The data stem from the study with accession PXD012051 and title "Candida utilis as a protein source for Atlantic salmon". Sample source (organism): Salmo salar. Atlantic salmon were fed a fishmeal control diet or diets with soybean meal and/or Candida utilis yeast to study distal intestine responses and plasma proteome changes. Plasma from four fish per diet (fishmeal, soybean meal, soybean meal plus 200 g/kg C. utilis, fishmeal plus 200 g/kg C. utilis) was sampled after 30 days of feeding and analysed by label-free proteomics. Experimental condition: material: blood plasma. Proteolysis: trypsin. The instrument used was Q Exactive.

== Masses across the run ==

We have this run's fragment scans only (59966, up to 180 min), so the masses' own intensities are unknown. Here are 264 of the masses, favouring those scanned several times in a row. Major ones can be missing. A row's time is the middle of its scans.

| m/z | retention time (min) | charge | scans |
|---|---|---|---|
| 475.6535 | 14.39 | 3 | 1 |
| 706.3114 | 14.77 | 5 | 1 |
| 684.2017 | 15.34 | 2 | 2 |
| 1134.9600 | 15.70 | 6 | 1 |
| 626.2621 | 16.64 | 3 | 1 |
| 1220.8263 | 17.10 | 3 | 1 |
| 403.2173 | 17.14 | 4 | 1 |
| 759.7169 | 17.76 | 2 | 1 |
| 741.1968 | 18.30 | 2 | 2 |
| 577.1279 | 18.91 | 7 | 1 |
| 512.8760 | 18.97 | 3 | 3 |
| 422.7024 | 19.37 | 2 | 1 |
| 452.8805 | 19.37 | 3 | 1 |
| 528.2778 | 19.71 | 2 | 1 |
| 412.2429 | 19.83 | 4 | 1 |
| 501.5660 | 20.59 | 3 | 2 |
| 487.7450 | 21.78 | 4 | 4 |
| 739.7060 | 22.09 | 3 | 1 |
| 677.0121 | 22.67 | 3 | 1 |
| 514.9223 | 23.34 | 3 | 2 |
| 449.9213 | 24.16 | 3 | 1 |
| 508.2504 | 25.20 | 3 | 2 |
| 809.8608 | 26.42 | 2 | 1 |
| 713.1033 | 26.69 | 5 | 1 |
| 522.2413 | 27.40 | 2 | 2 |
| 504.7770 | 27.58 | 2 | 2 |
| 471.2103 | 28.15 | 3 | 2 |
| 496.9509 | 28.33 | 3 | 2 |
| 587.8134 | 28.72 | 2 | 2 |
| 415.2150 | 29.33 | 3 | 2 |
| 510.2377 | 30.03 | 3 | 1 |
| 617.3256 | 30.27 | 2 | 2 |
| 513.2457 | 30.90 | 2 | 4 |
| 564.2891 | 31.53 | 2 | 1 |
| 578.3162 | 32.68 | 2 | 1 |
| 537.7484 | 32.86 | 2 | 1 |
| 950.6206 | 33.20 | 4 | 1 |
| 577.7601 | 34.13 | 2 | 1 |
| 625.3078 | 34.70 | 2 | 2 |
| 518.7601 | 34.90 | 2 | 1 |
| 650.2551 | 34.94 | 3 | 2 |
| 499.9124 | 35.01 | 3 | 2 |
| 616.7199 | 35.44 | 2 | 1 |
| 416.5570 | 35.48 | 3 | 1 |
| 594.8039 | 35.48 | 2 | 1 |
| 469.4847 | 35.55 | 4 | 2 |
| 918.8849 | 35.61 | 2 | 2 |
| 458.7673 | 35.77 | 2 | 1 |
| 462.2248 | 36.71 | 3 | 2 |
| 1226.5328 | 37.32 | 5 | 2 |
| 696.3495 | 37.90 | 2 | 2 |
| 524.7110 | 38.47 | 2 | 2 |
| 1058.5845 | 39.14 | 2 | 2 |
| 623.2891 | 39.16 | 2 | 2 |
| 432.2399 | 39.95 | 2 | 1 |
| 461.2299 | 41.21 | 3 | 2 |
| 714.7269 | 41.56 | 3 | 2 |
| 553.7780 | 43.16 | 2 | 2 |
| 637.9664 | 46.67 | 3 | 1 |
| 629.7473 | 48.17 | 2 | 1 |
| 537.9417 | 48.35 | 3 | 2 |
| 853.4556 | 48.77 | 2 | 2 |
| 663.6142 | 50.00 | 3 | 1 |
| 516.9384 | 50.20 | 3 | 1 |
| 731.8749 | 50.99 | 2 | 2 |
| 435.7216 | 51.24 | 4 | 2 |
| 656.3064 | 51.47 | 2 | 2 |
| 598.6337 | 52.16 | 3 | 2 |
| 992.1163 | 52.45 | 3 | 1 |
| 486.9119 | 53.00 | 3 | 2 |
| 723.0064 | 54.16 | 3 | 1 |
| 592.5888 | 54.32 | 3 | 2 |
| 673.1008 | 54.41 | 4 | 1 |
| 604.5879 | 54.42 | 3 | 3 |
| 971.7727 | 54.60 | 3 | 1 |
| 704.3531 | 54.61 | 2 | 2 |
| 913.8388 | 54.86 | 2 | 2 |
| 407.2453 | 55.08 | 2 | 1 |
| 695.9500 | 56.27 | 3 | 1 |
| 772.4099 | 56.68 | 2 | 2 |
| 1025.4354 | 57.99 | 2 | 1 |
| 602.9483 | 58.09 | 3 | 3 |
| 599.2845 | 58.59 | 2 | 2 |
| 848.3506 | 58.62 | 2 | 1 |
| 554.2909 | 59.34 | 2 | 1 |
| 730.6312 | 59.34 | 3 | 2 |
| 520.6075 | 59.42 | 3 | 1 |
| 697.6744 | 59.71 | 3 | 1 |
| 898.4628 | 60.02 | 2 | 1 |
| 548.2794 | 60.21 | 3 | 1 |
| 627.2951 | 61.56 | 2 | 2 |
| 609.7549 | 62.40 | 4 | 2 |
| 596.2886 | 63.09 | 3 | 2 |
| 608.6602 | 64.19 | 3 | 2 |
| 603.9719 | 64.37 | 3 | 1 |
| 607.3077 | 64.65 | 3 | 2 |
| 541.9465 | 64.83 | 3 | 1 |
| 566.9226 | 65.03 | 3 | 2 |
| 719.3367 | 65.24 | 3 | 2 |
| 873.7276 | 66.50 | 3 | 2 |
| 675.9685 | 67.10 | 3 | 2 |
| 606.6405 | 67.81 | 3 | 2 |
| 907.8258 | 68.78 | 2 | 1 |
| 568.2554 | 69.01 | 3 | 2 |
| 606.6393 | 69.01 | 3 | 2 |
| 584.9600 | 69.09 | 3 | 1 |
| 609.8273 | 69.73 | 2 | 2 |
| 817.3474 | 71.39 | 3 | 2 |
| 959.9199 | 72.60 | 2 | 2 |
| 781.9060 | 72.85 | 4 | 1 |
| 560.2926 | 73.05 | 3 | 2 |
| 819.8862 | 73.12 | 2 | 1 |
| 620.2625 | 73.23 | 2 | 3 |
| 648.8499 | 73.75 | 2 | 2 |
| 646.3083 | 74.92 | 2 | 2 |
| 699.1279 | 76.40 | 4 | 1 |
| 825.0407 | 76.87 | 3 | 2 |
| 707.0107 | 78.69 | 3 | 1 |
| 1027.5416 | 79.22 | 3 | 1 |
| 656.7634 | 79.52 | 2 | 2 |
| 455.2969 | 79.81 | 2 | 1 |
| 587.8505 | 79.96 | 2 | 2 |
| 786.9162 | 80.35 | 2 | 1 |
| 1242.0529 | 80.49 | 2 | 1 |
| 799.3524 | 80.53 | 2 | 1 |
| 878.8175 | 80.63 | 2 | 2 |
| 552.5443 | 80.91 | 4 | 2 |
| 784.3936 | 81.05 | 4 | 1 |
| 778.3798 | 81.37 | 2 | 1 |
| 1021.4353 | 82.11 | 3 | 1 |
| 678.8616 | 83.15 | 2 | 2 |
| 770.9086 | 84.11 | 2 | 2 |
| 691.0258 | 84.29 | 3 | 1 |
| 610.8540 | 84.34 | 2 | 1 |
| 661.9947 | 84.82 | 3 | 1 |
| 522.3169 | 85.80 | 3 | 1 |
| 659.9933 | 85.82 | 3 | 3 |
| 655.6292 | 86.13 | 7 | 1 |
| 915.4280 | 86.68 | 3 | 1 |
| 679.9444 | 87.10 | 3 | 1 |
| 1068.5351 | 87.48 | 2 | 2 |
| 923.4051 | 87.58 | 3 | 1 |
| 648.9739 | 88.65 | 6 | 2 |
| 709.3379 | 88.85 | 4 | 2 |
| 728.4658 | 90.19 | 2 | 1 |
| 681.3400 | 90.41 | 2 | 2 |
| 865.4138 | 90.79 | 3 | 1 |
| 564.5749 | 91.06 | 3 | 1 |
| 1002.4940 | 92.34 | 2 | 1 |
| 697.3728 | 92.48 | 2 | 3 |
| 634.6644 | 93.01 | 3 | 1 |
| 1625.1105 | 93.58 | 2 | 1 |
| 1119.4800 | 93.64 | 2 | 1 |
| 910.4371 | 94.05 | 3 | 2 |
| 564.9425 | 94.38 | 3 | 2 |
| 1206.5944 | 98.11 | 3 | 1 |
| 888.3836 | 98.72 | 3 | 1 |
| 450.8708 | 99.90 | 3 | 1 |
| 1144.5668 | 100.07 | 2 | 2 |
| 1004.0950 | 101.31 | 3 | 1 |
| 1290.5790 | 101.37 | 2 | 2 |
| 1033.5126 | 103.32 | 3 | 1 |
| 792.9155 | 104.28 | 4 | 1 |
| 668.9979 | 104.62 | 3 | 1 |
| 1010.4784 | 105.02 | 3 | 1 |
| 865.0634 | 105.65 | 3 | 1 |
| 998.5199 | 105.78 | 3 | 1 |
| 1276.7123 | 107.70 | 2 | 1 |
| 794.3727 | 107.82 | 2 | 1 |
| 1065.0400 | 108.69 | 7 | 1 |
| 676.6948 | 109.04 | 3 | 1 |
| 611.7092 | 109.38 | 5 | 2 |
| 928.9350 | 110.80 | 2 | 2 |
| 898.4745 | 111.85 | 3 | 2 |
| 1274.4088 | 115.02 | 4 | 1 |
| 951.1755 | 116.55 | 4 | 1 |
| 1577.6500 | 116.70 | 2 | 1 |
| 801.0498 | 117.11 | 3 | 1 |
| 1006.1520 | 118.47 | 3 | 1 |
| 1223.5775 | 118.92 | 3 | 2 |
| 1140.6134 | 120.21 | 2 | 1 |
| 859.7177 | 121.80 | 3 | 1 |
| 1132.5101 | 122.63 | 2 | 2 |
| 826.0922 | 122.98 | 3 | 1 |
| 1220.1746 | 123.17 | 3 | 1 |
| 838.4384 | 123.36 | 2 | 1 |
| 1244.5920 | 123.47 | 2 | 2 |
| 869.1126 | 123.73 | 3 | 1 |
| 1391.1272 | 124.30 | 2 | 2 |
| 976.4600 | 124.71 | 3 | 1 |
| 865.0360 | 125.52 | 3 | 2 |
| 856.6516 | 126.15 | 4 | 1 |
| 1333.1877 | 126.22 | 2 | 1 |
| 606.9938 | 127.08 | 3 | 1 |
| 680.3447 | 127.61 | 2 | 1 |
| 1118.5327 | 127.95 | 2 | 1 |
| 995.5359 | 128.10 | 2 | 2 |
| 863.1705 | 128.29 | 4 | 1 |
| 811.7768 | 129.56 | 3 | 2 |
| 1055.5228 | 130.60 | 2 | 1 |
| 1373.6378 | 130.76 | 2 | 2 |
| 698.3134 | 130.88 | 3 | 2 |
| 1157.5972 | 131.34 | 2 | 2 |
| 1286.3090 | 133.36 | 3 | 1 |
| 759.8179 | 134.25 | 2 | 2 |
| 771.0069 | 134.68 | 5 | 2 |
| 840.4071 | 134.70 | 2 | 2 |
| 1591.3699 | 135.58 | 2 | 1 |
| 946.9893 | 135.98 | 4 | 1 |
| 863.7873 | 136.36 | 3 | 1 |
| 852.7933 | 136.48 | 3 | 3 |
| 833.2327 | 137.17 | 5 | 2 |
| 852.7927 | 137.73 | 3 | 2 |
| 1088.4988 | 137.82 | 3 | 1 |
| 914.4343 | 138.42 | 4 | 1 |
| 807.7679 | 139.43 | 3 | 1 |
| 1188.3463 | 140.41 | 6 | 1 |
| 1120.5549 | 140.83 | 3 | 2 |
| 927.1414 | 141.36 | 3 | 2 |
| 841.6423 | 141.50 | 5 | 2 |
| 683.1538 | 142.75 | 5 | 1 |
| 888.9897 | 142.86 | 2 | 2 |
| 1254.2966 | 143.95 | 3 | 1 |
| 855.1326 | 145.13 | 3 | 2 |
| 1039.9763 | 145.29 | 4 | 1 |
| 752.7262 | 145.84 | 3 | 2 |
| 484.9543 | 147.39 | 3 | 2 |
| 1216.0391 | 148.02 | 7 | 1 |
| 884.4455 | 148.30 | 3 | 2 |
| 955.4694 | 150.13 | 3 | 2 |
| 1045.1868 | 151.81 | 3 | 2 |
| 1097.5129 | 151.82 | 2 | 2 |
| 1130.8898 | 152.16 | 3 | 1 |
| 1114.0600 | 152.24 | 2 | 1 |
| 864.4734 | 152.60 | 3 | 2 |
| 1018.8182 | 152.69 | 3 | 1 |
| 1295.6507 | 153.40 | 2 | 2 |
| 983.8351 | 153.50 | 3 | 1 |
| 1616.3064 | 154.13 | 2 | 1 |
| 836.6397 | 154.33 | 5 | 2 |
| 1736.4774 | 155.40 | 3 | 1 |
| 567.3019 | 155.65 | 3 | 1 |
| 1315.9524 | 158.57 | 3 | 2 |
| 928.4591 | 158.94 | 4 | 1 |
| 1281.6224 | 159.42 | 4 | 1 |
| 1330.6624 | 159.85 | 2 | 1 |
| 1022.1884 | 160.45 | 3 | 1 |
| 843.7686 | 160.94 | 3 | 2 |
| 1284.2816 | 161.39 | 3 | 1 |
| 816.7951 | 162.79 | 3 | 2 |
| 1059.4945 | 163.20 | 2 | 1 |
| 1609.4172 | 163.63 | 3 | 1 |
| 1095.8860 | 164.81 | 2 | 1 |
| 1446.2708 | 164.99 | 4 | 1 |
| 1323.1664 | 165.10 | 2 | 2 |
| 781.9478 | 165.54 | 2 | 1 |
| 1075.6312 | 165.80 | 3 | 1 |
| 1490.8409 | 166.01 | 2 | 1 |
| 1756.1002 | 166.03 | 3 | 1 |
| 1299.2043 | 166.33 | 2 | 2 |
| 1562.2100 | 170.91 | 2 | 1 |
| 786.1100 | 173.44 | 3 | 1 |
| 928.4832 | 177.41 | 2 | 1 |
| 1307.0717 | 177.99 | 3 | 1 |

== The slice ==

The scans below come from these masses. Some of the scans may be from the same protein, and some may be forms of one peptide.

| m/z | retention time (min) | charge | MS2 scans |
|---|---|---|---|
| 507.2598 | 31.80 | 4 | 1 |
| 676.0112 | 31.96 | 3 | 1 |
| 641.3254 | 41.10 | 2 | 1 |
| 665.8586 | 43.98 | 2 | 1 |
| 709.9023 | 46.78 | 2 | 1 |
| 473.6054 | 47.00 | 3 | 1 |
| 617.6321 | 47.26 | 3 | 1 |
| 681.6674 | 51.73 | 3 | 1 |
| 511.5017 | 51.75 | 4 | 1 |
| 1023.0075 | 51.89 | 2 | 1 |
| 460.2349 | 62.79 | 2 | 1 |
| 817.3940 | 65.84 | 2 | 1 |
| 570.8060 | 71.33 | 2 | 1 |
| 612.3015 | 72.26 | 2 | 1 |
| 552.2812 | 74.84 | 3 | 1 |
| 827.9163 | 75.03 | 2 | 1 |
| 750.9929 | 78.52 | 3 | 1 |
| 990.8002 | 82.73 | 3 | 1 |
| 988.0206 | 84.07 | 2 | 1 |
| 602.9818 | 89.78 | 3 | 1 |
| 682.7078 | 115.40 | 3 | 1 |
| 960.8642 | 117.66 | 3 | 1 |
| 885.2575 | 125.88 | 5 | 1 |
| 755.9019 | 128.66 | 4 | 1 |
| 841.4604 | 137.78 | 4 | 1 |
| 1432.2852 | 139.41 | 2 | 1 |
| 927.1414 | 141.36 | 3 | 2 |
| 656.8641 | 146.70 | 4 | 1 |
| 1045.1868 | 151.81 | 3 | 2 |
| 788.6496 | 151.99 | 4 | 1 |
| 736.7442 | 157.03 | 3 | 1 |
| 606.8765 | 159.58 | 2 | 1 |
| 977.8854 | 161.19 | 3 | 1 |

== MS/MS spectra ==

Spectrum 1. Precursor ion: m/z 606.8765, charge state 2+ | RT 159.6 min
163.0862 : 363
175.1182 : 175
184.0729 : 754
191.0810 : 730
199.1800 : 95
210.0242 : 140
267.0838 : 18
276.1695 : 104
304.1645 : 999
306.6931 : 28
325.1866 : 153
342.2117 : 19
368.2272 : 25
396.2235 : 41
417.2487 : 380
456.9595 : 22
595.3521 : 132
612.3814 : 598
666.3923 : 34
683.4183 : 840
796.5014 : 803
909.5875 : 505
Peak labels:
a1 163.0862
y1 175.1182
b1 191.0810
a2 276.1695
b2 304.1645
y5++ 306.6931
internal-PNI 325.1866
y6++ 342.2117
internal-LAPN 396.2235
b3 417.2487
y5-NH3 595.3521
y5 612.3814
y6-NH3 666.3923
y6 683.4183
y7 796.5014
y8 909.5875
Peptide: (carb)-FILLAPNILR
Probability: 90%

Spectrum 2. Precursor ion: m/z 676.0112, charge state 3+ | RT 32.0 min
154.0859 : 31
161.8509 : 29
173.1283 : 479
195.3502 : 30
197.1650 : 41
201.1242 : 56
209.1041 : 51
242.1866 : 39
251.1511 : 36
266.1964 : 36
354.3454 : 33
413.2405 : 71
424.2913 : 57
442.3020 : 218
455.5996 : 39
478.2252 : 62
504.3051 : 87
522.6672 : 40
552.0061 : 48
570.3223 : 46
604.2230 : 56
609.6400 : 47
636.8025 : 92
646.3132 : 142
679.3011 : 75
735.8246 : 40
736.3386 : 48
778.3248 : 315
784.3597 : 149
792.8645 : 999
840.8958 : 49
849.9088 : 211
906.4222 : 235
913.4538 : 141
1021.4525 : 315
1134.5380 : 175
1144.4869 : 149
Peak labels:
a2 173.1283
b2 201.1242
internal-IK 242.1866
internal-HL 251.1511
b4-H2O 424.2913
b4 442.3020
y4 478.2252
internal-PSEHLD 679.3011
y13-NH3++ 735.8246
y7 778.3248
y14++ 792.8645
y15-NH3++ 840.8958
y8 906.4222
y16++ 913.4538
y9 1021.4525
y10 1134.5380
Peptide: SIKLPSEHLDKGNEESSR
Probability: 90%

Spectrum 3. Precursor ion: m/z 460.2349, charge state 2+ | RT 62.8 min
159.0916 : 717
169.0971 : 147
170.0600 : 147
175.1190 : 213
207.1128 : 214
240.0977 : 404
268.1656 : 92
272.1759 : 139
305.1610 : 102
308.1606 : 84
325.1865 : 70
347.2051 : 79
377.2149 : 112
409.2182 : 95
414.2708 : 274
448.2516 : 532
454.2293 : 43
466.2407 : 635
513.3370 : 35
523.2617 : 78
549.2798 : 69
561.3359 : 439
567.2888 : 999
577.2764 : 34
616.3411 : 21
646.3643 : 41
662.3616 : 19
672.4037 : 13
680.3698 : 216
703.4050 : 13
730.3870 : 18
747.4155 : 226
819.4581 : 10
Peak labels:
y1 175.1190
b2 240.0977
y2-NH3 305.1610
a3 325.1865
y3 409.2182
b4 454.2293
y4 466.2407
y5-H2O 549.2798
y5 567.2888
y6-H2O 662.3616
y6 680.3698
Peptide: (pyro)-QQITGSFR
Probability: 99%

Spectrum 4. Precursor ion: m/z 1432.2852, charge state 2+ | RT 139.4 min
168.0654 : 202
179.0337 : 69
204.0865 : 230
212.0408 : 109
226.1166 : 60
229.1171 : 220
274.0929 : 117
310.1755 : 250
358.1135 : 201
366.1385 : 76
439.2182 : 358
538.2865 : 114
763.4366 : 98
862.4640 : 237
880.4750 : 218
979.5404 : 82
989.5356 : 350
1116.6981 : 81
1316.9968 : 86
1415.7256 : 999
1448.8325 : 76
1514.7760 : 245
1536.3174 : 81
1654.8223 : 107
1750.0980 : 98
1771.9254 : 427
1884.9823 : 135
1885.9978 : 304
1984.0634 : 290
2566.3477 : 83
Peak labels:
internal-QP 226.1166
internal-VE 229.1171
b3 310.1755
b4 439.2182
b5 538.2865
y6 763.4366
b8-H2O 862.4640
b8 880.4750
b9 979.5404
y8 989.5356
y12 1415.7256
b14 1448.8325
y13 1514.7760
y16 1771.9254
y17 1884.9823
y18 1984.0634
Peptide: (pyro)-QVVEVDKVVLGSLVPNSQPETFINIR
Probability: 90%

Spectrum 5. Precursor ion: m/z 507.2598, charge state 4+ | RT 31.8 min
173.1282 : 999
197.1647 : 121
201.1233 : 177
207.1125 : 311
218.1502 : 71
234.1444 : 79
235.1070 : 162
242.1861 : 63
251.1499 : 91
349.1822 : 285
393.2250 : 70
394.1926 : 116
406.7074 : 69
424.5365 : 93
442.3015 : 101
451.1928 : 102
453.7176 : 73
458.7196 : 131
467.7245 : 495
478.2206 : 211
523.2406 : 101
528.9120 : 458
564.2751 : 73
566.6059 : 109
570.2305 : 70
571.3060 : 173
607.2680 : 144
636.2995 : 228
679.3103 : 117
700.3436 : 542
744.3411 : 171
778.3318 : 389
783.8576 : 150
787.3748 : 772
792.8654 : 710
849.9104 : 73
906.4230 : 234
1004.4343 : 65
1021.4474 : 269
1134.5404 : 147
Same neutral mass as scan 2, at another charge and at about the same time. The peaks in common include scan 2's b2, b4, y4, y7, y8, y9, y10 and y14++.
Peak labels:
a2 173.1282
b2 201.1233
internal-IK 242.1861
internal-HL 251.1499
y3 349.1822
y11+++ 424.5365
b4 442.3015
internal-PSEH 451.1928
y8++ 453.7176
y4 478.2206
y14+++ 528.9120
internal-PSEHL 564.2751
y15+++ 566.6059
y5 607.2680
y11++ 636.2995
y13++ 744.3411
y7 778.3318
y14-H2O++ 783.8576
y14++ 792.8654
y8 906.4230
y9-NH3 1004.4343
y9 1021.4474
y10 1134.5404
Peptide: SIKLPSEHLDKGNEESSR
Probability: 99%

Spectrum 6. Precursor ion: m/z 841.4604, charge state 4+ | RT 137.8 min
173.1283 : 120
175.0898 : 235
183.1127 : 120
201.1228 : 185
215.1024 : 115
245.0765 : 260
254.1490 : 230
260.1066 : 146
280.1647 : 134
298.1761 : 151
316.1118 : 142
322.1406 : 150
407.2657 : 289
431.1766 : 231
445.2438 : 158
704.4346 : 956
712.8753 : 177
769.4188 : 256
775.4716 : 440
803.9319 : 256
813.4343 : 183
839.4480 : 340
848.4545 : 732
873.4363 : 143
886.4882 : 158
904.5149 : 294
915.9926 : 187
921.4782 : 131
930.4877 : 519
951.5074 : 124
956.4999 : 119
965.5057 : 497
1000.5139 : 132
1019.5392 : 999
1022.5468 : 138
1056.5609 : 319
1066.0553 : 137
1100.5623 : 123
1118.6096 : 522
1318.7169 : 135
Peak labels:
internal-SL-CO 173.1283
internal-SL-H2O 183.1127
internal-SL 201.1228
internal-VD 215.1024
internal-DE 245.0765
internal-PSL-H2O 280.1647
internal-PSL 298.1761
internal-DEA 316.1118
b3 322.1406
y3 407.2657
internal-PSLF 445.2438
y6 704.4346
b13++ 712.8753
b14++ 769.4188
y7 775.4716
b15-H2O++ 803.9319
b16-H2O++ 839.4480
b16++ 848.4545
y8 904.5149
b17-NH3++ 921.4782
b18-H2O++ 956.4999
b18++ 965.5057
y9 1019.5392
b20-H2O++ 1056.5609
y10 1118.6096
y12 1318.7169
Peptide: SAYSSLKRPYSLAISAYALSLVDEAPSLFLK picked at isotope +2
Probability: 90%

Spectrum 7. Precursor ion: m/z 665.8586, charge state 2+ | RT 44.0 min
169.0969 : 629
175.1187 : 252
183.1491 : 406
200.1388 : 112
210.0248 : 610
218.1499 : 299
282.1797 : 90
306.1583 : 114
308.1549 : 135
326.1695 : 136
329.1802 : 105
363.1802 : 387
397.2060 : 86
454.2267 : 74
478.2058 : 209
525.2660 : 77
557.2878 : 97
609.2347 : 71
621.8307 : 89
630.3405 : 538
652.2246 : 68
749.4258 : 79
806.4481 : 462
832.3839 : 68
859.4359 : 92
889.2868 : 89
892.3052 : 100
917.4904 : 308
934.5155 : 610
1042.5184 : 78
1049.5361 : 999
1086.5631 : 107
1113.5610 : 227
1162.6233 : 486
Peak labels:
b2 169.0969
y2-H2O 200.1388
y2 218.1499
b3 282.1797
internal-PID 326.1695
y3-H2O 329.1802
b4 397.2060
internal-PIDQ 454.2267
b5 525.2660
b10++ 557.2878
y11-NH3++ 621.8307
y11++ 630.3405
y6 749.4258
y7 806.4481
y8-NH3 917.4904
y8 934.5155
y9 1049.5361
b10 1113.5610
y10 1162.6233
Peptide: APIDQGFRVEAK
Probability: 99%

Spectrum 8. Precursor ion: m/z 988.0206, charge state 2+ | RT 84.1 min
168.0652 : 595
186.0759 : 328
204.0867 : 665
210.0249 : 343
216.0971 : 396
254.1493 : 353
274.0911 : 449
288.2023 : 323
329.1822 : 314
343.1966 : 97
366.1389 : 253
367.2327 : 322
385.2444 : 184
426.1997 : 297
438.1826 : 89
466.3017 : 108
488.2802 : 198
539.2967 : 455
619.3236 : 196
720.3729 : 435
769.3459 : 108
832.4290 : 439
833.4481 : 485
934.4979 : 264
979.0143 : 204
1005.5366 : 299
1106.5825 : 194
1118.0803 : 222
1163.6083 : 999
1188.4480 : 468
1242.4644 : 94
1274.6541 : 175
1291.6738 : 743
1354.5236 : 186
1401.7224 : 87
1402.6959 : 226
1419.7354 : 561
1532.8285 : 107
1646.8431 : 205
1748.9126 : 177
Peak labels:
internal-TN 216.0971
y2 288.2023
b3 329.1822
b4-NH3 426.1997
y4 488.2802
y5 619.3236
y6 720.3729
y7 833.4481
y8 934.4979
precursor-H2O++ 979.0143
y9 1005.5366
y10 1106.5825
y11 1163.6083
y12-NH3 1274.6541
y12 1291.6738
y13-H2O 1401.7224
y13-NH3 1402.6959
y13 1419.7354
y14 1532.8285
y15 1646.8431
Peptide: QVTNLQQGTATLTMAEIR
Probability: 99%

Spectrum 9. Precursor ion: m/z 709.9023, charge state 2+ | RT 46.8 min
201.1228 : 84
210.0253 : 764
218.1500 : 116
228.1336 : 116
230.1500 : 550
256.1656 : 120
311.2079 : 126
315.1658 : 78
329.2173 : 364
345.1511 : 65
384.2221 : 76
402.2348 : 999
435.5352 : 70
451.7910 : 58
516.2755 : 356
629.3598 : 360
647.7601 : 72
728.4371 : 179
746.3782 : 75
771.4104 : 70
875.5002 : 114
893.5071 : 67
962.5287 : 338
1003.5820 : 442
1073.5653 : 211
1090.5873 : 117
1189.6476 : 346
Peak labels:
y2-NH3 201.1228
y2 218.1500
internal-VQ 228.1336
b2 230.1500
b3-H2O 311.2079
internal-VQS 315.1658
b3 329.2173
y4-H2O 384.2221
y4 402.2348
y5 516.2755
y6 629.3598
y7 728.4371
y8 875.5002
y9 962.5287
y10-NH3 1073.5653
y10 1090.5873
y11 1189.6476
Peptide: TKVQSFVLNPSAK
Probability: 99%

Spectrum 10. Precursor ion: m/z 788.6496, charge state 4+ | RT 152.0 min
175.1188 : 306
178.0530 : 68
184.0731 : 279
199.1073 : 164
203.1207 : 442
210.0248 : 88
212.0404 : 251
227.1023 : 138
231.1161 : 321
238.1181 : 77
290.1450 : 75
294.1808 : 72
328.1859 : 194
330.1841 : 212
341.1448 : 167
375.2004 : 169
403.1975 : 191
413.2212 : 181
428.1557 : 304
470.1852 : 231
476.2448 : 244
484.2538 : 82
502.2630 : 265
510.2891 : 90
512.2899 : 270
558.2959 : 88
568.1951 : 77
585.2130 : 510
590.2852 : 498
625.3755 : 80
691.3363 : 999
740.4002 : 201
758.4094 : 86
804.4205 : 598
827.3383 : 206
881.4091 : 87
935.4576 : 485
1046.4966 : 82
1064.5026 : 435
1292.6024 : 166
Peak labels:
y1 175.1188
internal-PE-CO 199.1073
a2 203.1207
internal-PE 227.1023
b2 231.1161
y2 290.1450
internal-VLD 328.1859
b3 330.1841
internal-PEN 341.1448
internal-PENE 470.1852
y4 476.2448
b5 558.2959
internal-PENED 585.2130
y5 590.2852
y6 691.3363
b7-H2O 740.4002
b7 758.4094
y7 804.4205
y15++ 881.4091
y8 935.4576
y9-H2O 1046.4966
y9 1064.5026
y11 1292.6024
Peptide: MVVLDISLP(ox)TGFVPENEDLEMLTNSVDR picked at isotope +2
Probability: 75%
Alternatives: MVVLDISLPTGFVP(ox)ENEDLEMLTNSVDR picked at isotope +2 (15%)
Positional isomers that this scan does not fully resolve.

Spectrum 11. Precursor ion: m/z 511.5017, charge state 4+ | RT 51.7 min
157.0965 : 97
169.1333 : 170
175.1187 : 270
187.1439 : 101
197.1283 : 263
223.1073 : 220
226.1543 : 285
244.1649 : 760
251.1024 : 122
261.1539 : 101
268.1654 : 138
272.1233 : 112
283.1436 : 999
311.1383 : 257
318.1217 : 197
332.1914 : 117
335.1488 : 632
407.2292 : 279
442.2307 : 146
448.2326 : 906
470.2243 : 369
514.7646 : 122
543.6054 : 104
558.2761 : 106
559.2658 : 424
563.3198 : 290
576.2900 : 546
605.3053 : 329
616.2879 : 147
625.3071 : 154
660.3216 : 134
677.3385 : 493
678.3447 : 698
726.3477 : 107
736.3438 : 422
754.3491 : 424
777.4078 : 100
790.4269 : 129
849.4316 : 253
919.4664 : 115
Peak labels:
y1 175.1187
internal-YS-CO 223.1073
internal-PK 226.1543
internal-YS 251.1024
a2 283.1436
b2 311.1383
y2-NH3 318.1217
y2 335.1488
internal-SPKE 442.2307
y3 448.2326
internal-PKED 470.2243
y4-NH3 559.2658
y4 576.2900
b5-H2O 605.3053
y5 677.3385
y6 790.4269
y7 919.4664
Peptide: FYSPKEDKEELTQIC(cam)R
Probability: 99%

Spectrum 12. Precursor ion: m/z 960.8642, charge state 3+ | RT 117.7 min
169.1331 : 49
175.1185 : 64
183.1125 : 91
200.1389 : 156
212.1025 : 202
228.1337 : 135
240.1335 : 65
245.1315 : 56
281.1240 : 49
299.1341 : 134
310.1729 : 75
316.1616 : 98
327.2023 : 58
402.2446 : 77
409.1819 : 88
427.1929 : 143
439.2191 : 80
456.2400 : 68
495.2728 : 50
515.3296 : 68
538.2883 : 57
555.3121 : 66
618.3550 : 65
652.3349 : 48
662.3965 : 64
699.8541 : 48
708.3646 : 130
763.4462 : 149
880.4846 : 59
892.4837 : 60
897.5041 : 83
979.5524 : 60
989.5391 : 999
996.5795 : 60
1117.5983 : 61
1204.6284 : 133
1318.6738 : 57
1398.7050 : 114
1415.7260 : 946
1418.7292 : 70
Against scan 4, the neutral mass is about 17.01 Da heavier. The peaks in common include that scan's y6, y8 and y12. Shifted by that mass: that scan's b4 to 456.2400, b5 to 555.3121, b8 to 897.5041.
Peak labels:
y1 175.1185
a2 200.1389
internal-PN 212.1025
b2 228.1337
internal-PNS-H2O 281.1240
internal-PNS 299.1341
b3-NH3 310.1729
b3 327.2023
y3 402.2446
internal-PNSQ 427.1929
b4-NH3 439.2191
b4 456.2400
y8++ 495.2728
y4 515.3296
b5-NH3 538.2883
b5 555.3121
b12-H2O++ 618.3550
b6-H2O 652.3349
y5 662.3965
y12-NH3++ 699.8541
y12++ 708.3646
y6 763.4462
y7 892.4837
b8 897.5041
b9-NH3 979.5524
y8 989.5391
y9 1117.5983
y10 1204.6284
y11 1318.6738
y12-NH3 1398.7050
y12 1415.7260
Peptide: QVVEVDKVVLGSLVPNSQPETFINIR
Probability: 99%

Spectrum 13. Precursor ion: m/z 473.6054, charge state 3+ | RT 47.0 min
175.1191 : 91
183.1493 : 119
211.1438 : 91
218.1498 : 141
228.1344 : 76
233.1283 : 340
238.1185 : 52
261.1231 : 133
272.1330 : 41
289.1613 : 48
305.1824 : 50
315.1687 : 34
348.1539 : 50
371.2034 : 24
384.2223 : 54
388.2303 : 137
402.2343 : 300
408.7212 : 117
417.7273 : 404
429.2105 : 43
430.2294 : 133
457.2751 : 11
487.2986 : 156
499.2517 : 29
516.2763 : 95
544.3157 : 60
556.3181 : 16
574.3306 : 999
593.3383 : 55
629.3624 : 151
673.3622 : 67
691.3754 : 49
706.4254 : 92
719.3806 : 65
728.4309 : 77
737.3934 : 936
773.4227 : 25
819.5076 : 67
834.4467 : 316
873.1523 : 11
Same neutral mass as scan 9, at another charge and at about the same time. Shared peaks include scan 9's y2, y4, y5, y6 and y7.
Peak labels:
y2 218.1498
y3 305.1824
y4-H2O 384.2223
y4 402.2343
b4 457.2751
y5-NH3 499.2517
y5 516.2763
b5 544.3157
y6 629.3624
b6-H2O 673.3622
b6 691.3754
y7 728.4309
b7-NH3 773.4227
Peptide: TKVQSFVLNPSAK
Probability: 99%

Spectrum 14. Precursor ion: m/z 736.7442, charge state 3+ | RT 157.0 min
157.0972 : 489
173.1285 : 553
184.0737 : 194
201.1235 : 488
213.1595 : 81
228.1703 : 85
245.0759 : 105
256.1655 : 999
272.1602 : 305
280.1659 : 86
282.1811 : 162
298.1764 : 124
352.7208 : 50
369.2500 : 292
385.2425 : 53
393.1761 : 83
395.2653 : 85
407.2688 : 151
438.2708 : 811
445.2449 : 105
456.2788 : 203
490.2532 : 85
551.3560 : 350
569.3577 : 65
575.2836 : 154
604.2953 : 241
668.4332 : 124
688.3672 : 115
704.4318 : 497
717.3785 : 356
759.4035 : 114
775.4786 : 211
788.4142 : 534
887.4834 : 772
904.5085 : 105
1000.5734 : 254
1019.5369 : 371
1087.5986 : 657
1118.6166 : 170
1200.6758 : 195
Peak labels:
a2 173.1285
b2 201.1235
b3 272.1602
internal-PSL-H2O 280.1659
internal-PSL 298.1764
y6++ 352.7208
b4 385.2425
internal-SAYA 393.1761
y3 407.2688
internal-PSLF 445.2449
b7-H2O 688.3672
y6 704.4318
b8-H2O 759.4035
y7 775.4786
y8-NH3 887.4834
y8 904.5085
y9 1019.5369
y10 1118.6166
Peptide: SLAISAYALSLVDEAPSLFLK
Probability: 90%

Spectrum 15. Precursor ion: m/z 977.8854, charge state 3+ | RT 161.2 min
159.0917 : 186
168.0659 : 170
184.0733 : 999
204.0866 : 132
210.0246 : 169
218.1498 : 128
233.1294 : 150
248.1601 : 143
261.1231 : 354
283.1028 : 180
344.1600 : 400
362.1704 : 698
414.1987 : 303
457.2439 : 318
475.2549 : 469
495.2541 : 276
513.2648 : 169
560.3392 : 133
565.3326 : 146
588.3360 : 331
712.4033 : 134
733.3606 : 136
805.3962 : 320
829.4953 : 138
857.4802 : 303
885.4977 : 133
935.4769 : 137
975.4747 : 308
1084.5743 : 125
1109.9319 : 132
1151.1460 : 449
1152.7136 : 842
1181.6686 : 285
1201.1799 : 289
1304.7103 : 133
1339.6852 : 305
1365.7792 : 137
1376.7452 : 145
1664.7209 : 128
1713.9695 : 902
Peak labels:
y2 218.1498
internal-PYT-H2O 344.1600
internal-PYT 362.1704
b5-H2O 414.1987
internal-PYTI 475.2549
b6-H2O 513.2648
internal-PYTII 588.3360
y16++ 857.4802
y21++ 1151.1460
y12 1304.7103
y16 1713.9695
Peptide: GSSSLVVPYTIIPLKAGEMLLEVLAMAK picked at isotope +1
Probability: 60%
Alternatives: another sequence or form (40%)

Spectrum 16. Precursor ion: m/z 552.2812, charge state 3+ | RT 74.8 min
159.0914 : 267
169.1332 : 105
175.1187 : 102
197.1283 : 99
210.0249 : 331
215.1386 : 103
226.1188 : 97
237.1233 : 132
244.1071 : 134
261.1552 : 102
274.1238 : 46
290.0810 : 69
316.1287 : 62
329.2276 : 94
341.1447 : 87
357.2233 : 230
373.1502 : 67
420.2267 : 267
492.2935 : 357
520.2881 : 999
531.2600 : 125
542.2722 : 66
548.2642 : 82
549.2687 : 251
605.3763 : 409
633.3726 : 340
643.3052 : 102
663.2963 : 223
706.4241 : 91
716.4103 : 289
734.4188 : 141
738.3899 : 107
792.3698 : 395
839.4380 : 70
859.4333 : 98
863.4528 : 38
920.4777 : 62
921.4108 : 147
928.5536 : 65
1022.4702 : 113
Peak labels:
imm. W 159.0914
internal-IT-H2O 197.1283
internal-IT 215.1386
internal-GW 244.1071
internal-C(cam)I 274.1238
internal-EC(cam) 290.0810
internal-WE 316.1287
a3 329.2276
b3 357.2233
internal-EGW 373.1502
y3 420.2267
a4 492.2935
b4 520.2881
y4-H2O 531.2600
y4 549.2687
a5 605.3763
b5 633.3726
a6 706.4241
b6-H2O 716.4103
b6 734.4188
y6 792.3698
b7 863.4528
b8 920.4777
y7 921.4108
Peptide: RSLYITEGWEC(cam)IK
Probability: 99%

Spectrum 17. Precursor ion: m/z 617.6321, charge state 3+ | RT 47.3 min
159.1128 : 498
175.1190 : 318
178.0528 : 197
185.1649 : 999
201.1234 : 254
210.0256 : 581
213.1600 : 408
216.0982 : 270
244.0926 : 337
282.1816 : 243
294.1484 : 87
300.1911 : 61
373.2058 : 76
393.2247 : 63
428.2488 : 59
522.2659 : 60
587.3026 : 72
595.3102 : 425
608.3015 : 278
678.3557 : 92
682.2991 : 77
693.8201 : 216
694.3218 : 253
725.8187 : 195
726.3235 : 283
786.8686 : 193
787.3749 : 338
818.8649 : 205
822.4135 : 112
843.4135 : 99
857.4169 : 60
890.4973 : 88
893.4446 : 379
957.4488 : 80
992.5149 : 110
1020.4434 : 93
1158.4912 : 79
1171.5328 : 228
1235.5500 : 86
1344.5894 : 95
Peak labels:
a2 185.1649
b2 213.1600
b3-H2O 282.1816
y2 294.1484
b3 300.1911
y5-CH4SO 678.3557
y10++ 682.2991
y11-CH4SO++ 693.8201
y11-CH4SO++ isotope 694.3218
y11++ 725.8187
y11++ isotope 726.3235
y13-CH4SO++ 786.8686
y13-CH4SO++ isotope 787.3749
y13++ 818.8649
b9 992.5149
y7 1020.4434
y9-CH4SO 1171.5328
y9 1235.5500
Peptide: VLSVSQSQYDRYEM(ox)K picked at isotope +2
Probability: 99%

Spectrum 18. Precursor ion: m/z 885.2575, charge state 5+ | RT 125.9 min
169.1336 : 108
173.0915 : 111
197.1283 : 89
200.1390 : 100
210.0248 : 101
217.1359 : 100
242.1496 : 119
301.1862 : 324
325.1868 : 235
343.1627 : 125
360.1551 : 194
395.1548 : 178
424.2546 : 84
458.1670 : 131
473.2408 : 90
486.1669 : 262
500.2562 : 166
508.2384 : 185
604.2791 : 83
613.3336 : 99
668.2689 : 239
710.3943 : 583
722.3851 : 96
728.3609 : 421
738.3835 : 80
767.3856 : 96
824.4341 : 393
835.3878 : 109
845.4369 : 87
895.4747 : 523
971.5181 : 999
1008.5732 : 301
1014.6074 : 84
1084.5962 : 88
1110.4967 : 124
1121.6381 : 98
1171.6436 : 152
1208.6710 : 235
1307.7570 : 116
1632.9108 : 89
Peak labels:
internal-PVQ 325.1868
internal-PFD 360.1551
internal-VPVQ 424.2546
internal-LPFD 473.2408
y4 500.2562
y5 613.3336
y6 710.3943
b6 722.3851
y7 824.4341
y8 895.4747
y10 1121.6381
y11 1208.6710
Peptide: YYKPGLPFDIM(ox)IQVGFQDGSPAHNVPVQVSLLANPITSHR
Probability: 90%

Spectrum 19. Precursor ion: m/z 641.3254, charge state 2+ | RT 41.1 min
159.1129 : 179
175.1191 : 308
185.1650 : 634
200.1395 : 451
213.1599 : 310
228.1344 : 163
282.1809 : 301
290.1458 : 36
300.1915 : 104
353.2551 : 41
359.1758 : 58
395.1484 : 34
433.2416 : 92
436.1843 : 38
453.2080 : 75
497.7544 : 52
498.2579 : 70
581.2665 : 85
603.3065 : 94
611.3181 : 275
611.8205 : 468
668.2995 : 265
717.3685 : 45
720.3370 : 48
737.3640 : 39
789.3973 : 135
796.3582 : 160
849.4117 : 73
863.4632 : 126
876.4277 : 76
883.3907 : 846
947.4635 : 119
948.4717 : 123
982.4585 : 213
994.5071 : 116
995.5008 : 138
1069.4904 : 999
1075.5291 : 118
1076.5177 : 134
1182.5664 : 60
Peak labels:
y1 175.1191
a2 185.1650
b2 213.1599
b3-H2O 282.1809
y2 290.1458
b3 300.1915
y3-NH3 436.1843
y3 453.2080
y4 581.2665
y5 668.2995
y6 796.3582
y7 883.3907
y8 982.4585
y9 1069.4904
y10 1182.5664
Peptide: VLSVSQSQYDR
Probability: 99%

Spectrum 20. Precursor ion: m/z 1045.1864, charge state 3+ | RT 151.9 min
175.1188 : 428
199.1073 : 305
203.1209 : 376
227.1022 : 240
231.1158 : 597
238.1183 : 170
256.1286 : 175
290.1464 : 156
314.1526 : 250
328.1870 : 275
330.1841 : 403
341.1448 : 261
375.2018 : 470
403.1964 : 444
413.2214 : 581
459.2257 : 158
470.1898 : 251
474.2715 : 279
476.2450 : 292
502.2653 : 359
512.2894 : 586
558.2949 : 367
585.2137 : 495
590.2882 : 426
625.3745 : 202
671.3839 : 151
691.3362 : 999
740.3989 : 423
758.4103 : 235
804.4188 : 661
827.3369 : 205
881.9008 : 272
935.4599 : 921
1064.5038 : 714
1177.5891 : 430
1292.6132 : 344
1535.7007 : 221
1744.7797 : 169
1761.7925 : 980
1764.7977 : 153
Peak labels:
y1 175.1188
internal-PT 199.1073
a2 203.1209
internal-PE 227.1022
b2 231.1158
internal-PTG-H2O 238.1183
internal-PTG 256.1286
y2 290.1464
internal-VLD 328.1870
b3 330.1841
internal-PEN 341.1448
internal-PTGF 403.1964
internal-PENE 470.1898
y4 476.2450
internal-PTGFV 502.2653
b5 558.2949
internal-PENED 585.2137
y5 590.2882
b6 671.3839
y6 691.3362
b7-H2O 740.3989
b7 758.4103
y7 804.4188
y8 935.4599
y9 1064.5038
y10 1177.5891
y11 1292.6132
y13 1535.7007
y15-NH3 1744.7797
y15 1761.7925
Peptide: MVVLDISLPTGFVPENEDLEMLTNSVDR
Probability: 99%

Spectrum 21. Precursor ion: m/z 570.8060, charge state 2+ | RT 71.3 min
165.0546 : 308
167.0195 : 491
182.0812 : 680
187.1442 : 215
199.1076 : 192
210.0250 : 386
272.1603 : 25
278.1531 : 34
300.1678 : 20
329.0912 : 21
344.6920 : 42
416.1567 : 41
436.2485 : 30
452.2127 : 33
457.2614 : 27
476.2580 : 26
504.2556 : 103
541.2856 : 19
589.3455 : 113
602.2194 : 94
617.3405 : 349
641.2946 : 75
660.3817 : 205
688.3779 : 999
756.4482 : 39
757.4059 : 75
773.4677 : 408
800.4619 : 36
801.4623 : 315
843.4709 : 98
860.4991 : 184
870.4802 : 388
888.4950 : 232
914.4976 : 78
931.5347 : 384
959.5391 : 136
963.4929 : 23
Peak labels:
y1 182.0812
internal-SLA 272.1603
b5-H2O++ 300.1678
b6++ 344.6920
a4 476.2580
b4 504.2556
a5 589.3455
b5 617.3405
a6 660.3817
b6 688.3779
a7 773.4677
b7 801.4623
a8 860.4991
b8-H2O 870.4802
b8 888.4950
a9 931.5347
b9 959.5391
Peptide: RPYSLAISAY
Probability: 99%

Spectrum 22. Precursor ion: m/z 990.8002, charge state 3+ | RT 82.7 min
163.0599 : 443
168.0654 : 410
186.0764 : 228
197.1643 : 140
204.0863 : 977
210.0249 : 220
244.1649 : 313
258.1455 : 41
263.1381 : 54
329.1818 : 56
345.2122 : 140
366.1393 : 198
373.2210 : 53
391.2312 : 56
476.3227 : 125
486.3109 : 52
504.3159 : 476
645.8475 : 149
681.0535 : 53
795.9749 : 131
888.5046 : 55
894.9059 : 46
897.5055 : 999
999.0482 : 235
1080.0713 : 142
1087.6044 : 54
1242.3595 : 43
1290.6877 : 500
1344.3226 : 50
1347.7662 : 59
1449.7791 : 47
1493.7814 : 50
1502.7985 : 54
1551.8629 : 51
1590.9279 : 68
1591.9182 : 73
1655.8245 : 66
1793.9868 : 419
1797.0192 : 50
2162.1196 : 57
Peak labels:
HexNAc-2H2O oxonium 168.0654
HexNAc-H2O oxonium 186.0764
HexNAc oxonium 204.0863
y2 244.1649
internal-YV 263.1381
y3 345.2122
HexHexNAc oxonium 366.1393
b3-H2O 373.2210
b3 391.2312
a4 476.3227
b4-H2O 486.3109
b4 504.3159
Y1++ 897.5055
Y2++ 999.0482
Y3++ 1080.0713
y10 1087.6044
b12 1347.7662
Y0 1590.9279
Y0 isotope 1591.9182
Y1 1793.9868
Peptide: KYVLPAFN(HexNAc2Hex6)VTLTPK picked at isotope +1
Probability: 90%

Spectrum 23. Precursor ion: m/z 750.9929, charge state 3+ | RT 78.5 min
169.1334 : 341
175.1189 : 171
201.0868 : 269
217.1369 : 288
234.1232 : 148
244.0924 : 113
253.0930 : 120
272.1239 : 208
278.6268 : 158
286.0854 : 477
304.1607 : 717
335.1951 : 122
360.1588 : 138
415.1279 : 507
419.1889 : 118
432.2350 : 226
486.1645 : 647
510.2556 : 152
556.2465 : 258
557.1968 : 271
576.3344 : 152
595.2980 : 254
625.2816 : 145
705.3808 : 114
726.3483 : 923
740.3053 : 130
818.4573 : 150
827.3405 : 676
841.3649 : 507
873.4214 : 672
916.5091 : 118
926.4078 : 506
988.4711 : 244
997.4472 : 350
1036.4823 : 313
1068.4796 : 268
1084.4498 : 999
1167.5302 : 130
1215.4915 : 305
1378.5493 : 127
Peak labels:
y1 175.1189
internal-DQ 244.0924
internal-HD 253.0930
y4++ 278.6268
y2 304.1607
y3 419.1889
b3 432.2350
y4 556.2465
b4 595.2980
b6 841.3649
y7 873.4214
y8 1036.4823
b8 1084.4498
y9 1167.5302
b9 1215.4915
b10 1378.5493
Peptide: RFQYMDQDMYFGLHDER
Probability: 99%

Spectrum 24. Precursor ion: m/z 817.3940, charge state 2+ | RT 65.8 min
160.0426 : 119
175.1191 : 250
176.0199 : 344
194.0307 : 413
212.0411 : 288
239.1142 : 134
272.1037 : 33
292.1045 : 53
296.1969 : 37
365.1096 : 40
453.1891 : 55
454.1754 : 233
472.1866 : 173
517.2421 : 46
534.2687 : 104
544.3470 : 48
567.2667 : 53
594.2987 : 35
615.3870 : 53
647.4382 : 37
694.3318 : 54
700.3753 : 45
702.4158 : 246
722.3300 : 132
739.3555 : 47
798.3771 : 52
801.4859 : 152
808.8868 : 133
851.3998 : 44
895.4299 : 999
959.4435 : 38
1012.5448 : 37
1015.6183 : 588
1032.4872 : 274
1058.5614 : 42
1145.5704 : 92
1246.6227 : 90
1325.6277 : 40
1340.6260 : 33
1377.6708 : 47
Peak labels:
y1 175.1191
b2-H2O 239.1142
b4-NH3 472.1866
y4-NH3 517.2421
y4 534.2687
b6-NH3 722.3300
b6 739.3555
y6 798.3771
precursor-NH3++ 808.8868
y7 895.4299
y8 1032.4872
y9 1145.5704
y10 1246.6227
y11 1377.6708
Peptide: QQMTLHPYTPFDR
Probability: 99%

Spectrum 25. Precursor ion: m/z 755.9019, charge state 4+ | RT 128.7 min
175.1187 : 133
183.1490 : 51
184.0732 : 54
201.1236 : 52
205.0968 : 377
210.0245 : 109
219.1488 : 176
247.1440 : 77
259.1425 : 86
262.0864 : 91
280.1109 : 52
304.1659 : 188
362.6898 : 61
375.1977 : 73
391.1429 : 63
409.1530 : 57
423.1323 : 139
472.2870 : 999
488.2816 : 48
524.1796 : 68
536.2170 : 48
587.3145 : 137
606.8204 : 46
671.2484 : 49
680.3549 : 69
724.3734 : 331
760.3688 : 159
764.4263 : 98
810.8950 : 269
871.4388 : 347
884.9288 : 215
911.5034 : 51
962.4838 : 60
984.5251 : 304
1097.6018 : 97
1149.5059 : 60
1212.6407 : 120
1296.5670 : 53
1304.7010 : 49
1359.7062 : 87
Peak labels:
a2 219.1488
b2 247.1440
y3 375.1977
y4 488.2816
y6 764.4263
b9-NH3 984.5251
y11 1304.7010
Peptide: VFSMARPLVGVSEQDVC(cam)GPLLYLLNNK picked at isotope +1
Probability: 60%
Alternatives: another sequence or form (40%)

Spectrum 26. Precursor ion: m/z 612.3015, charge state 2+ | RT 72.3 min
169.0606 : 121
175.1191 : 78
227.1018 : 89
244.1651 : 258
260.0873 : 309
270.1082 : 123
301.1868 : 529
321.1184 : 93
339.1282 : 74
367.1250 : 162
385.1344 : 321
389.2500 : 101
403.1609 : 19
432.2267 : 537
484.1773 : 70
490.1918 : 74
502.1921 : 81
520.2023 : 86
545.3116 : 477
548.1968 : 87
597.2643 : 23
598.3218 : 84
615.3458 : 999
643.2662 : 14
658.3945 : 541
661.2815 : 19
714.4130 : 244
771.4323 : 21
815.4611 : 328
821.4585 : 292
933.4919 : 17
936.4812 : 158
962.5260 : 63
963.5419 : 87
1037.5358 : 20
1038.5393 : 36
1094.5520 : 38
Peak labels:
b2-H2O 169.0606
y2 244.1651
b3-H2O 270.1082
y3 301.1868
b4-H2O 385.1344
y4 432.2267
y5 545.3116
b5-H2O 548.1968
y6 658.3945
b6-H2O 661.2815
y7 821.4585
y8 936.4812
y9 1037.5358
y10 1094.5520
Peptide: EGTDYLIMGPK
Probability: 99%

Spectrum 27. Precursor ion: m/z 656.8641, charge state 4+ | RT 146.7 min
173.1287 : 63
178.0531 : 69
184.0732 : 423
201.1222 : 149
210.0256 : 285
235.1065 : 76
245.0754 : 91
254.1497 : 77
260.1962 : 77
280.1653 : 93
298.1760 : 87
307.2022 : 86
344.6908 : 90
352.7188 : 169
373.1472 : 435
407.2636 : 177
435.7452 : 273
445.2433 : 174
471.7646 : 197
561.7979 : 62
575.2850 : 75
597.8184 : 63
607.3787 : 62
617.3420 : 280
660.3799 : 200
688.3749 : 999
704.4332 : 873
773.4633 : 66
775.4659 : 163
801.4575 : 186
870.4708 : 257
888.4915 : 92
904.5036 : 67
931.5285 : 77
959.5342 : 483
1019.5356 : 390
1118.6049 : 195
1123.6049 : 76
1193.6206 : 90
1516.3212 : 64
Relative to scan 14, the neutral mass is about 416.22 Da heavier. The peaks in common include that scan's y3, y6, y6++, y7, y8, y9 and y10. Moved by the same mass: scan 14's b2 to 617.3420 (b5 here), b3 to 688.3749 (b6 here), b4 to 801.4575 (b7 here).
Peak labels:
internal-SL-CO 173.1287
internal-SL 201.1222
internal-AY 235.1065
internal-DE 245.0754
y2 260.1962
internal-PSL-H2O 280.1653
internal-PSL 298.1760
b6++ 344.6908
y6++ 352.7188
y3 407.2636
b8-H2O++ 435.7452
internal-PSLF 445.2433
b10++ 561.7979
y5 607.3787
b5 617.3420
a6 660.3799
b6 688.3749
y6 704.4332
a7 773.4633
y7 775.4659
b7 801.4575
b8 888.4915
y8 904.5036
a9 931.5285
b9 959.5342
y9 1019.5356
y10 1118.6049
b11 1193.6206
Peptide: RPYSLAISAYALSLVDEAPSLFLK
Probability: 99%

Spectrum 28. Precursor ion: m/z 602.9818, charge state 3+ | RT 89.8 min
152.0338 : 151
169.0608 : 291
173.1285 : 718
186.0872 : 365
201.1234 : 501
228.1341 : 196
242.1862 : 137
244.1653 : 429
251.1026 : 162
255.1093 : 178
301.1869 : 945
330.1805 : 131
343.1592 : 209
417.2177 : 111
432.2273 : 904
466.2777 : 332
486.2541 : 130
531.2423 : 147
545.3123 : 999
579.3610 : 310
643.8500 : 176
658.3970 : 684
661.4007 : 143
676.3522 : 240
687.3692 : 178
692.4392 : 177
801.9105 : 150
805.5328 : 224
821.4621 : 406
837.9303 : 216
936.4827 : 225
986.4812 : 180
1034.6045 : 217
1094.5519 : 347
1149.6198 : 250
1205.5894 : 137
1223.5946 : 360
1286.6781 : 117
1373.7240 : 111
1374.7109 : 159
Compared with scan 26, this peptide measures about 583.34 Da heavier. Shared peaks include scan 26's y2, y3, y4, y5, y6, y7, y8 and y10.
Peak labels:
b3 228.1341
internal-LK 242.1862
y2 244.1653
y3 301.1869
b4 343.1592
y4 432.2273
internal-DLKE 486.2541
y5 545.3123
y6 658.3970
y12++ 676.3522
y7 821.4621
y15-H2O++ 837.9303
y8 936.4827
b10 986.4812
y10 1094.5519
y11-H2O 1205.5894
y11 1223.5946
Peptide: GGLDLKEGTDYLIMGPK
Probability: 99%

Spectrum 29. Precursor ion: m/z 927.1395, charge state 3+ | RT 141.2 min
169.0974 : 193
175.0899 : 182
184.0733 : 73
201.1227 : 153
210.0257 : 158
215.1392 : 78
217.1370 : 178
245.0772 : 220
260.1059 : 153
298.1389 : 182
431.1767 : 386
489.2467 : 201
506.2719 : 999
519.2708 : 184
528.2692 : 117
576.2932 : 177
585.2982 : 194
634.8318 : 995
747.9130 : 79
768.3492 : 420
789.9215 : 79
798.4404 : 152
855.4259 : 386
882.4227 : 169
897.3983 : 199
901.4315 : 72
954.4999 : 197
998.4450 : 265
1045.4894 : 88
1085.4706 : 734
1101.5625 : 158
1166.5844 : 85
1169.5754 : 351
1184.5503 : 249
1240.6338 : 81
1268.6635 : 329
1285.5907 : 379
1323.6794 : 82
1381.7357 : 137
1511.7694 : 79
Peak labels:
internal-VT 201.1227
internal-LT 215.1392
y4-NH3 489.2467
y4 506.2719
b10-H2O++ 519.2708
b10++ 528.2692
b11-H2O++ 576.2932
b11++ 585.2982
b12++ 634.8318
b14++ 747.9130
y6 768.3492
b15-NH3++ 789.9215
b15++ 798.4404
b8 855.4259
y7 897.3983
b9 954.4999
y8 998.4450
y9 1085.4706
b11 1169.5754
y10 1184.5503
b12 1268.6635
y11 1285.5907
b13 1381.7357
y13 1511.7694
Peptide: RLEVGGQDVTNVLLTVSTEMMPSFR
Probability: 99%

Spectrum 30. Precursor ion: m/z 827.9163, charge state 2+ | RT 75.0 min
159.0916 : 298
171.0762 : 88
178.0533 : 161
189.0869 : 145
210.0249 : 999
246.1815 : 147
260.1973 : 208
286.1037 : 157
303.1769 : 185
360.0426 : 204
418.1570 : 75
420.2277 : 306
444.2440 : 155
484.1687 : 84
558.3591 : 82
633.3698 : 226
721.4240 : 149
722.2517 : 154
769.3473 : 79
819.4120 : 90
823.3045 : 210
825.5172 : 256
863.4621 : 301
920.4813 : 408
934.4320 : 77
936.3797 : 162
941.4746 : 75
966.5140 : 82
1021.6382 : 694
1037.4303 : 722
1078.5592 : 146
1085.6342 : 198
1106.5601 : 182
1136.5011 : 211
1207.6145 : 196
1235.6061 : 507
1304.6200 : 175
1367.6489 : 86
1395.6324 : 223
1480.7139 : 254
The same neutral mass as scan 16, at another charge and at about the same time. Shared peaks include that scan's b5, b7, b8 and y3.
Peak labels:
imm. W 159.0916
y2 260.1973
y3 420.2277
b5 633.3698
b7 863.4621
b8 920.4813
a9 1078.5592
b9 1106.5601
a10 1207.6145
b10 1235.6061
b11 1395.6324
y12-H2O 1480.7139
Peptide: RSLYITEGWEC(cam)IK
Probability: 99%

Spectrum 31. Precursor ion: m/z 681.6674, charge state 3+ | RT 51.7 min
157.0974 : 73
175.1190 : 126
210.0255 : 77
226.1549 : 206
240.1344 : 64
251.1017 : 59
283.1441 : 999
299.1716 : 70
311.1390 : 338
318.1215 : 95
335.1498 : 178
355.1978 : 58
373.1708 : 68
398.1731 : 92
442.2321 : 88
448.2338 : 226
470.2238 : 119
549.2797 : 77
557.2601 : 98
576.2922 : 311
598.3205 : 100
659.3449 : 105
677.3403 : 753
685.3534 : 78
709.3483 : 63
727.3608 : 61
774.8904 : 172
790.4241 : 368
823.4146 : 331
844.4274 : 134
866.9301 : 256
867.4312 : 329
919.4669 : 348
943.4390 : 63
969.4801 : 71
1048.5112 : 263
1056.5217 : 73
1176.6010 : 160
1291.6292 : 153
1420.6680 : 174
Same neutral mass as scan 11, in a different charge state and at about the same time. Recurring here: scan 11's b2, y1, y2, y3, y4, y5, y6 and y7.
Peak labels:
y1 175.1190
internal-PK 226.1549
internal-YS 251.1017
a2 283.1441
b2 311.1390
y2-NH3 318.1215
y2 335.1498
internal-PKE 355.1978
internal-KED 373.1708
b3 398.1731
internal-SPKE 442.2321
y3 448.2338
internal-PKED 470.2238
y13+++ 549.2797
y4 576.2922
internal-PKEDK 598.3205
y5 677.3403
internal-PKEDKE 727.3608
y12++ 774.8904
y6 790.4241
y13++ 823.4146
y14++ 866.9301
y14++ isotope 867.4312
y7 919.4669
y8 1048.5112
y9 1176.6010
y10 1291.6292
y11 1420.6680
Peptide: FYSPKEDKEELTQIC(cam)R
Probability: 99%

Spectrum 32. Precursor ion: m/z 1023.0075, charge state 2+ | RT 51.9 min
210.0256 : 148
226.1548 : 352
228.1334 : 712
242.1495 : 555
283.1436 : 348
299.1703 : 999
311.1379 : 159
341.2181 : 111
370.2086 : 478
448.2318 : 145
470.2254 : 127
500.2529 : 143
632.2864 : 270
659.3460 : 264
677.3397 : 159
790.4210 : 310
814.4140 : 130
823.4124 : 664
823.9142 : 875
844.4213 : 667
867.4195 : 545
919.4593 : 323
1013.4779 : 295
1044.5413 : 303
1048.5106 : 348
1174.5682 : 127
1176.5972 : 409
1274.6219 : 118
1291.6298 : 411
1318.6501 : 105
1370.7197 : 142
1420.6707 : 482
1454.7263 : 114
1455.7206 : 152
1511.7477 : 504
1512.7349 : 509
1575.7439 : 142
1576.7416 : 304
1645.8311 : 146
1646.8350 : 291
Peak labels:
a2 283.1436
b2 311.1379
y3 448.2318
internal-PKED 470.2254
y5 677.3397
y6 790.4210
y13-H2O++ 814.4140
y13++ 823.4124
y13++ isotope 823.9142
y7 919.4593
precursor-NH3++ 1013.4779
y8 1048.5106
y9 1176.5972
y10 1291.6298
y11 1420.6707
y13 1645.8311
y13 isotope 1646.8350
Peptide: FYSPKEDKEELTQIC(cam)R picked at isotope +2
Probability: 90%

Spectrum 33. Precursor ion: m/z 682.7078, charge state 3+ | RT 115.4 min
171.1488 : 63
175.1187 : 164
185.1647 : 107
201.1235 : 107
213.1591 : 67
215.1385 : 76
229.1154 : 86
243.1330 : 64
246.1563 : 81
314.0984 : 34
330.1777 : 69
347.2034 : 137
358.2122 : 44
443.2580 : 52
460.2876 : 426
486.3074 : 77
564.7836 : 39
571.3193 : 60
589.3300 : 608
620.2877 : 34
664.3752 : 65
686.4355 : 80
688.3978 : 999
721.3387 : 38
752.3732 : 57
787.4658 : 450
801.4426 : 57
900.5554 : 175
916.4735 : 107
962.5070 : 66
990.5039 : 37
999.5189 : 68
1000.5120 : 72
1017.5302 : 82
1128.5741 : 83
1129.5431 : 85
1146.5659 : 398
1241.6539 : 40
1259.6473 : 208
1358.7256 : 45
Peak labels:
y1 175.1187
internal-LV-CO 185.1647
internal-LS 201.1235
internal-LV 213.1591
internal-IT 215.1385
internal-EL 243.1330
y2 246.1563
y3-NH3 330.1777
y3 347.2034
internal-PFL 358.2122
y4-NH3 443.2580
y4 460.2876
b4 486.3074
b10-H2O++ 564.7836
y5-H2O 571.3193
y5 589.3300
y6 688.3978
y7 787.4658
b7 801.4426
y8 900.5554
b8 916.4735
b9-H2O 999.5189
b9 1017.5302
b10-NH3 1129.5431
b10 1146.5659
b11 1259.6473
b12 1358.7256
Peptide: KPFLSLDDTELVVEITAR
Probability: 99%

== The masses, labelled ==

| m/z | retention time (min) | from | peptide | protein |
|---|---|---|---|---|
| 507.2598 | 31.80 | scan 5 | SIKLPSEHLDKGNEESSR | Venom factor isoform X1 (A0ABM3DZ83) |
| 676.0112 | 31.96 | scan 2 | SIKLPSEHLDKGNEESSR | Venom factor isoform X1 (A0ABM3DZ83) |
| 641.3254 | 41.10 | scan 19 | VLSVSQSQYDR | Venom factor isoform X1 (A0ABM3DZ83) |
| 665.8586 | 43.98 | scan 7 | APIDQGFRVEAK | Venom factor isoform X1 (A0ABM3DZ83) |
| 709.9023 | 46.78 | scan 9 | TKVQSFVLNPSAK | Venom factor isoform X1 (A0ABM3DZ83) |
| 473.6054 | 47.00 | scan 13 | TKVQSFVLNPSAK | Venom factor isoform X1 (A0ABM3DZ83) |
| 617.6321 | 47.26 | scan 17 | VLSVSQSQYDRYEM(ox)K picked at isotope +2 | Venom factor isoform X1 (A0ABM3DZ83) |
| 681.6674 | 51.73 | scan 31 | FYSPKEDKEELTQIC(cam)R | Venom factor isoform X1 (A0ABM3DZ83) |
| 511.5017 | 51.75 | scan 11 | FYSPKEDKEELTQIC(cam)R | Venom factor isoform X1 (A0ABM3DZ83) |
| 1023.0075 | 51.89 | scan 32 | FYSPKEDKEELTQIC(cam)R picked at isotope +2 | Venom factor isoform X1 (A0ABM3DZ83) |
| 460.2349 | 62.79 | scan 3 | (pyro)-QQITGSFR | Venom factor isoform X1 (A0ABM3DZ83) |
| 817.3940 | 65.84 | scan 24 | QQMTLHPYTPFDR | Venom factor isoform X1 (A0ABM3DZ83) |
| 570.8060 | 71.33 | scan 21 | RPYSLAISAY | Venom factor isoform X1 (A0ABM3DZ83) |
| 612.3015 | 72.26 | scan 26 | EGTDYLIMGPK | Venom factor isoform X1 (A0ABM3DZ83) |
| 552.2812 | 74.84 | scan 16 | RSLYITEGWEC(cam)IK | Venom factor isoform X1 (A0ABM3DZ83) |
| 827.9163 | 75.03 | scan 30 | RSLYITEGWEC(cam)IK | Venom factor isoform X1 (A0ABM3DZ83) |
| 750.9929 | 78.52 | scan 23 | RFQYMDQDMYFGLHDER | Venom factor isoform X1 (A0ABM3DZ83) |
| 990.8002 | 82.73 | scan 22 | KYVLPAFN(HexNAc2Hex6)VTLTPK picked at isotope +1 | Venom factor isoform X1 (A0ABM3DZ83) |
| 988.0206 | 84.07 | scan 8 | QVTNLQQGTATLTMAEIR | Venom factor isoform X1 (A0ABM3DZ83) |
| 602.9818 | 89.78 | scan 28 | GGLDLKEGTDYLIMGPK | Venom factor isoform X1 (A0ABM3DZ83) |
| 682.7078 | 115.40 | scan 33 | KPFLSLDDTELVVEITAR | Venom factor isoform X1 (A0ABM3DZ83) |
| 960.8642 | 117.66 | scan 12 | QVVEVDKVVLGSLVPNSQPETFINIR | Venom factor isoform X1 (A0ABM3DZ83) |
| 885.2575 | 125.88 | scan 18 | YYKPGLPFDIM(ox)IQVGFQDGSPAHNVPVQVSLLANPITSHR | Venom factor isoform X1 (A0ABM3DZ83) |
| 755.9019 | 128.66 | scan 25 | VFSMARPLVGVSEQDVC(cam)GPLLYLLNNK picked at isotope +1 (uncertain) | Venom factor isoform X1 (A0ABM3DZ83), if the peptide is right |
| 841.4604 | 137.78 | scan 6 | SAYSSLKRPYSLAISAYALSLVDEAPSLFLK picked at isotope +2 | Venom factor isoform X1 (A0ABM3DZ83) |
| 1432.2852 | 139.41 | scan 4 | (pyro)-QVVEVDKVVLGSLVPNSQPETFINIR | Venom factor isoform X1 (A0ABM3DZ83) |
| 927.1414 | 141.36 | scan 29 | RLEVGGQDVTNVLLTVSTEMMPSFR | Venom factor isoform X1 (A0ABM3DZ83) |
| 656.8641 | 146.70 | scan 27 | RPYSLAISAYALSLVDEAPSLFLK | Venom factor isoform X1 (A0ABM3DZ83) |
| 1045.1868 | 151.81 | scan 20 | MVVLDISLPTGFVPENEDLEMLTNSVDR | Venom factor isoform X1 (A0ABM3DZ83) |
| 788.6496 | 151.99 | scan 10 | MVVLDISLP(ox)TGFVPENEDLEMLTNSVDR picked at isotope +2 (site uncertain) | Venom factor isoform X1 (A0ABM3DZ83) |
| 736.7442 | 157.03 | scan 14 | SLAISAYALSLVDEAPSLFLK | Venom factor isoform X1 (A0ABM3DZ83) |
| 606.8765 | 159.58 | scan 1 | (carb)-FILLAPNILR | Venom factor isoform X1 (A0ABM3DZ83) |
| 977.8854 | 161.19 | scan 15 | GSSSLVVPYTIIPLKAGEMLLEVLAMAK picked at isotope +1 (uncertain) | Venom factor isoform X1 (A0ABM3DZ83), if the peptide is right |

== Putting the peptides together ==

- Scans 1, 2, 3, 4, 5, 6, 7, 8, 9, 10, 11, 12, 13, 14, 16, 17, 18, 19, 20, 21, 22, 23, 24, 26, 27, 28, 29, 30, 31, 32 and 33: 24 peptides of Venom factor isoform X1 (LOC106592053, A0ABM3DZ83). These scans cover residues 40-56, 68-77, 129-146, 270-301, 332-349, 402-441, 476-488, 544-568, 747-759, 1041-1053, 1060-1085, 1214-1221, 1283-1313, 1430-1441, 1506-1533, 1598-1613, 1655-1669 and 1698-1714 of its 1774 residues. Scans 15 and 25 may belong here too.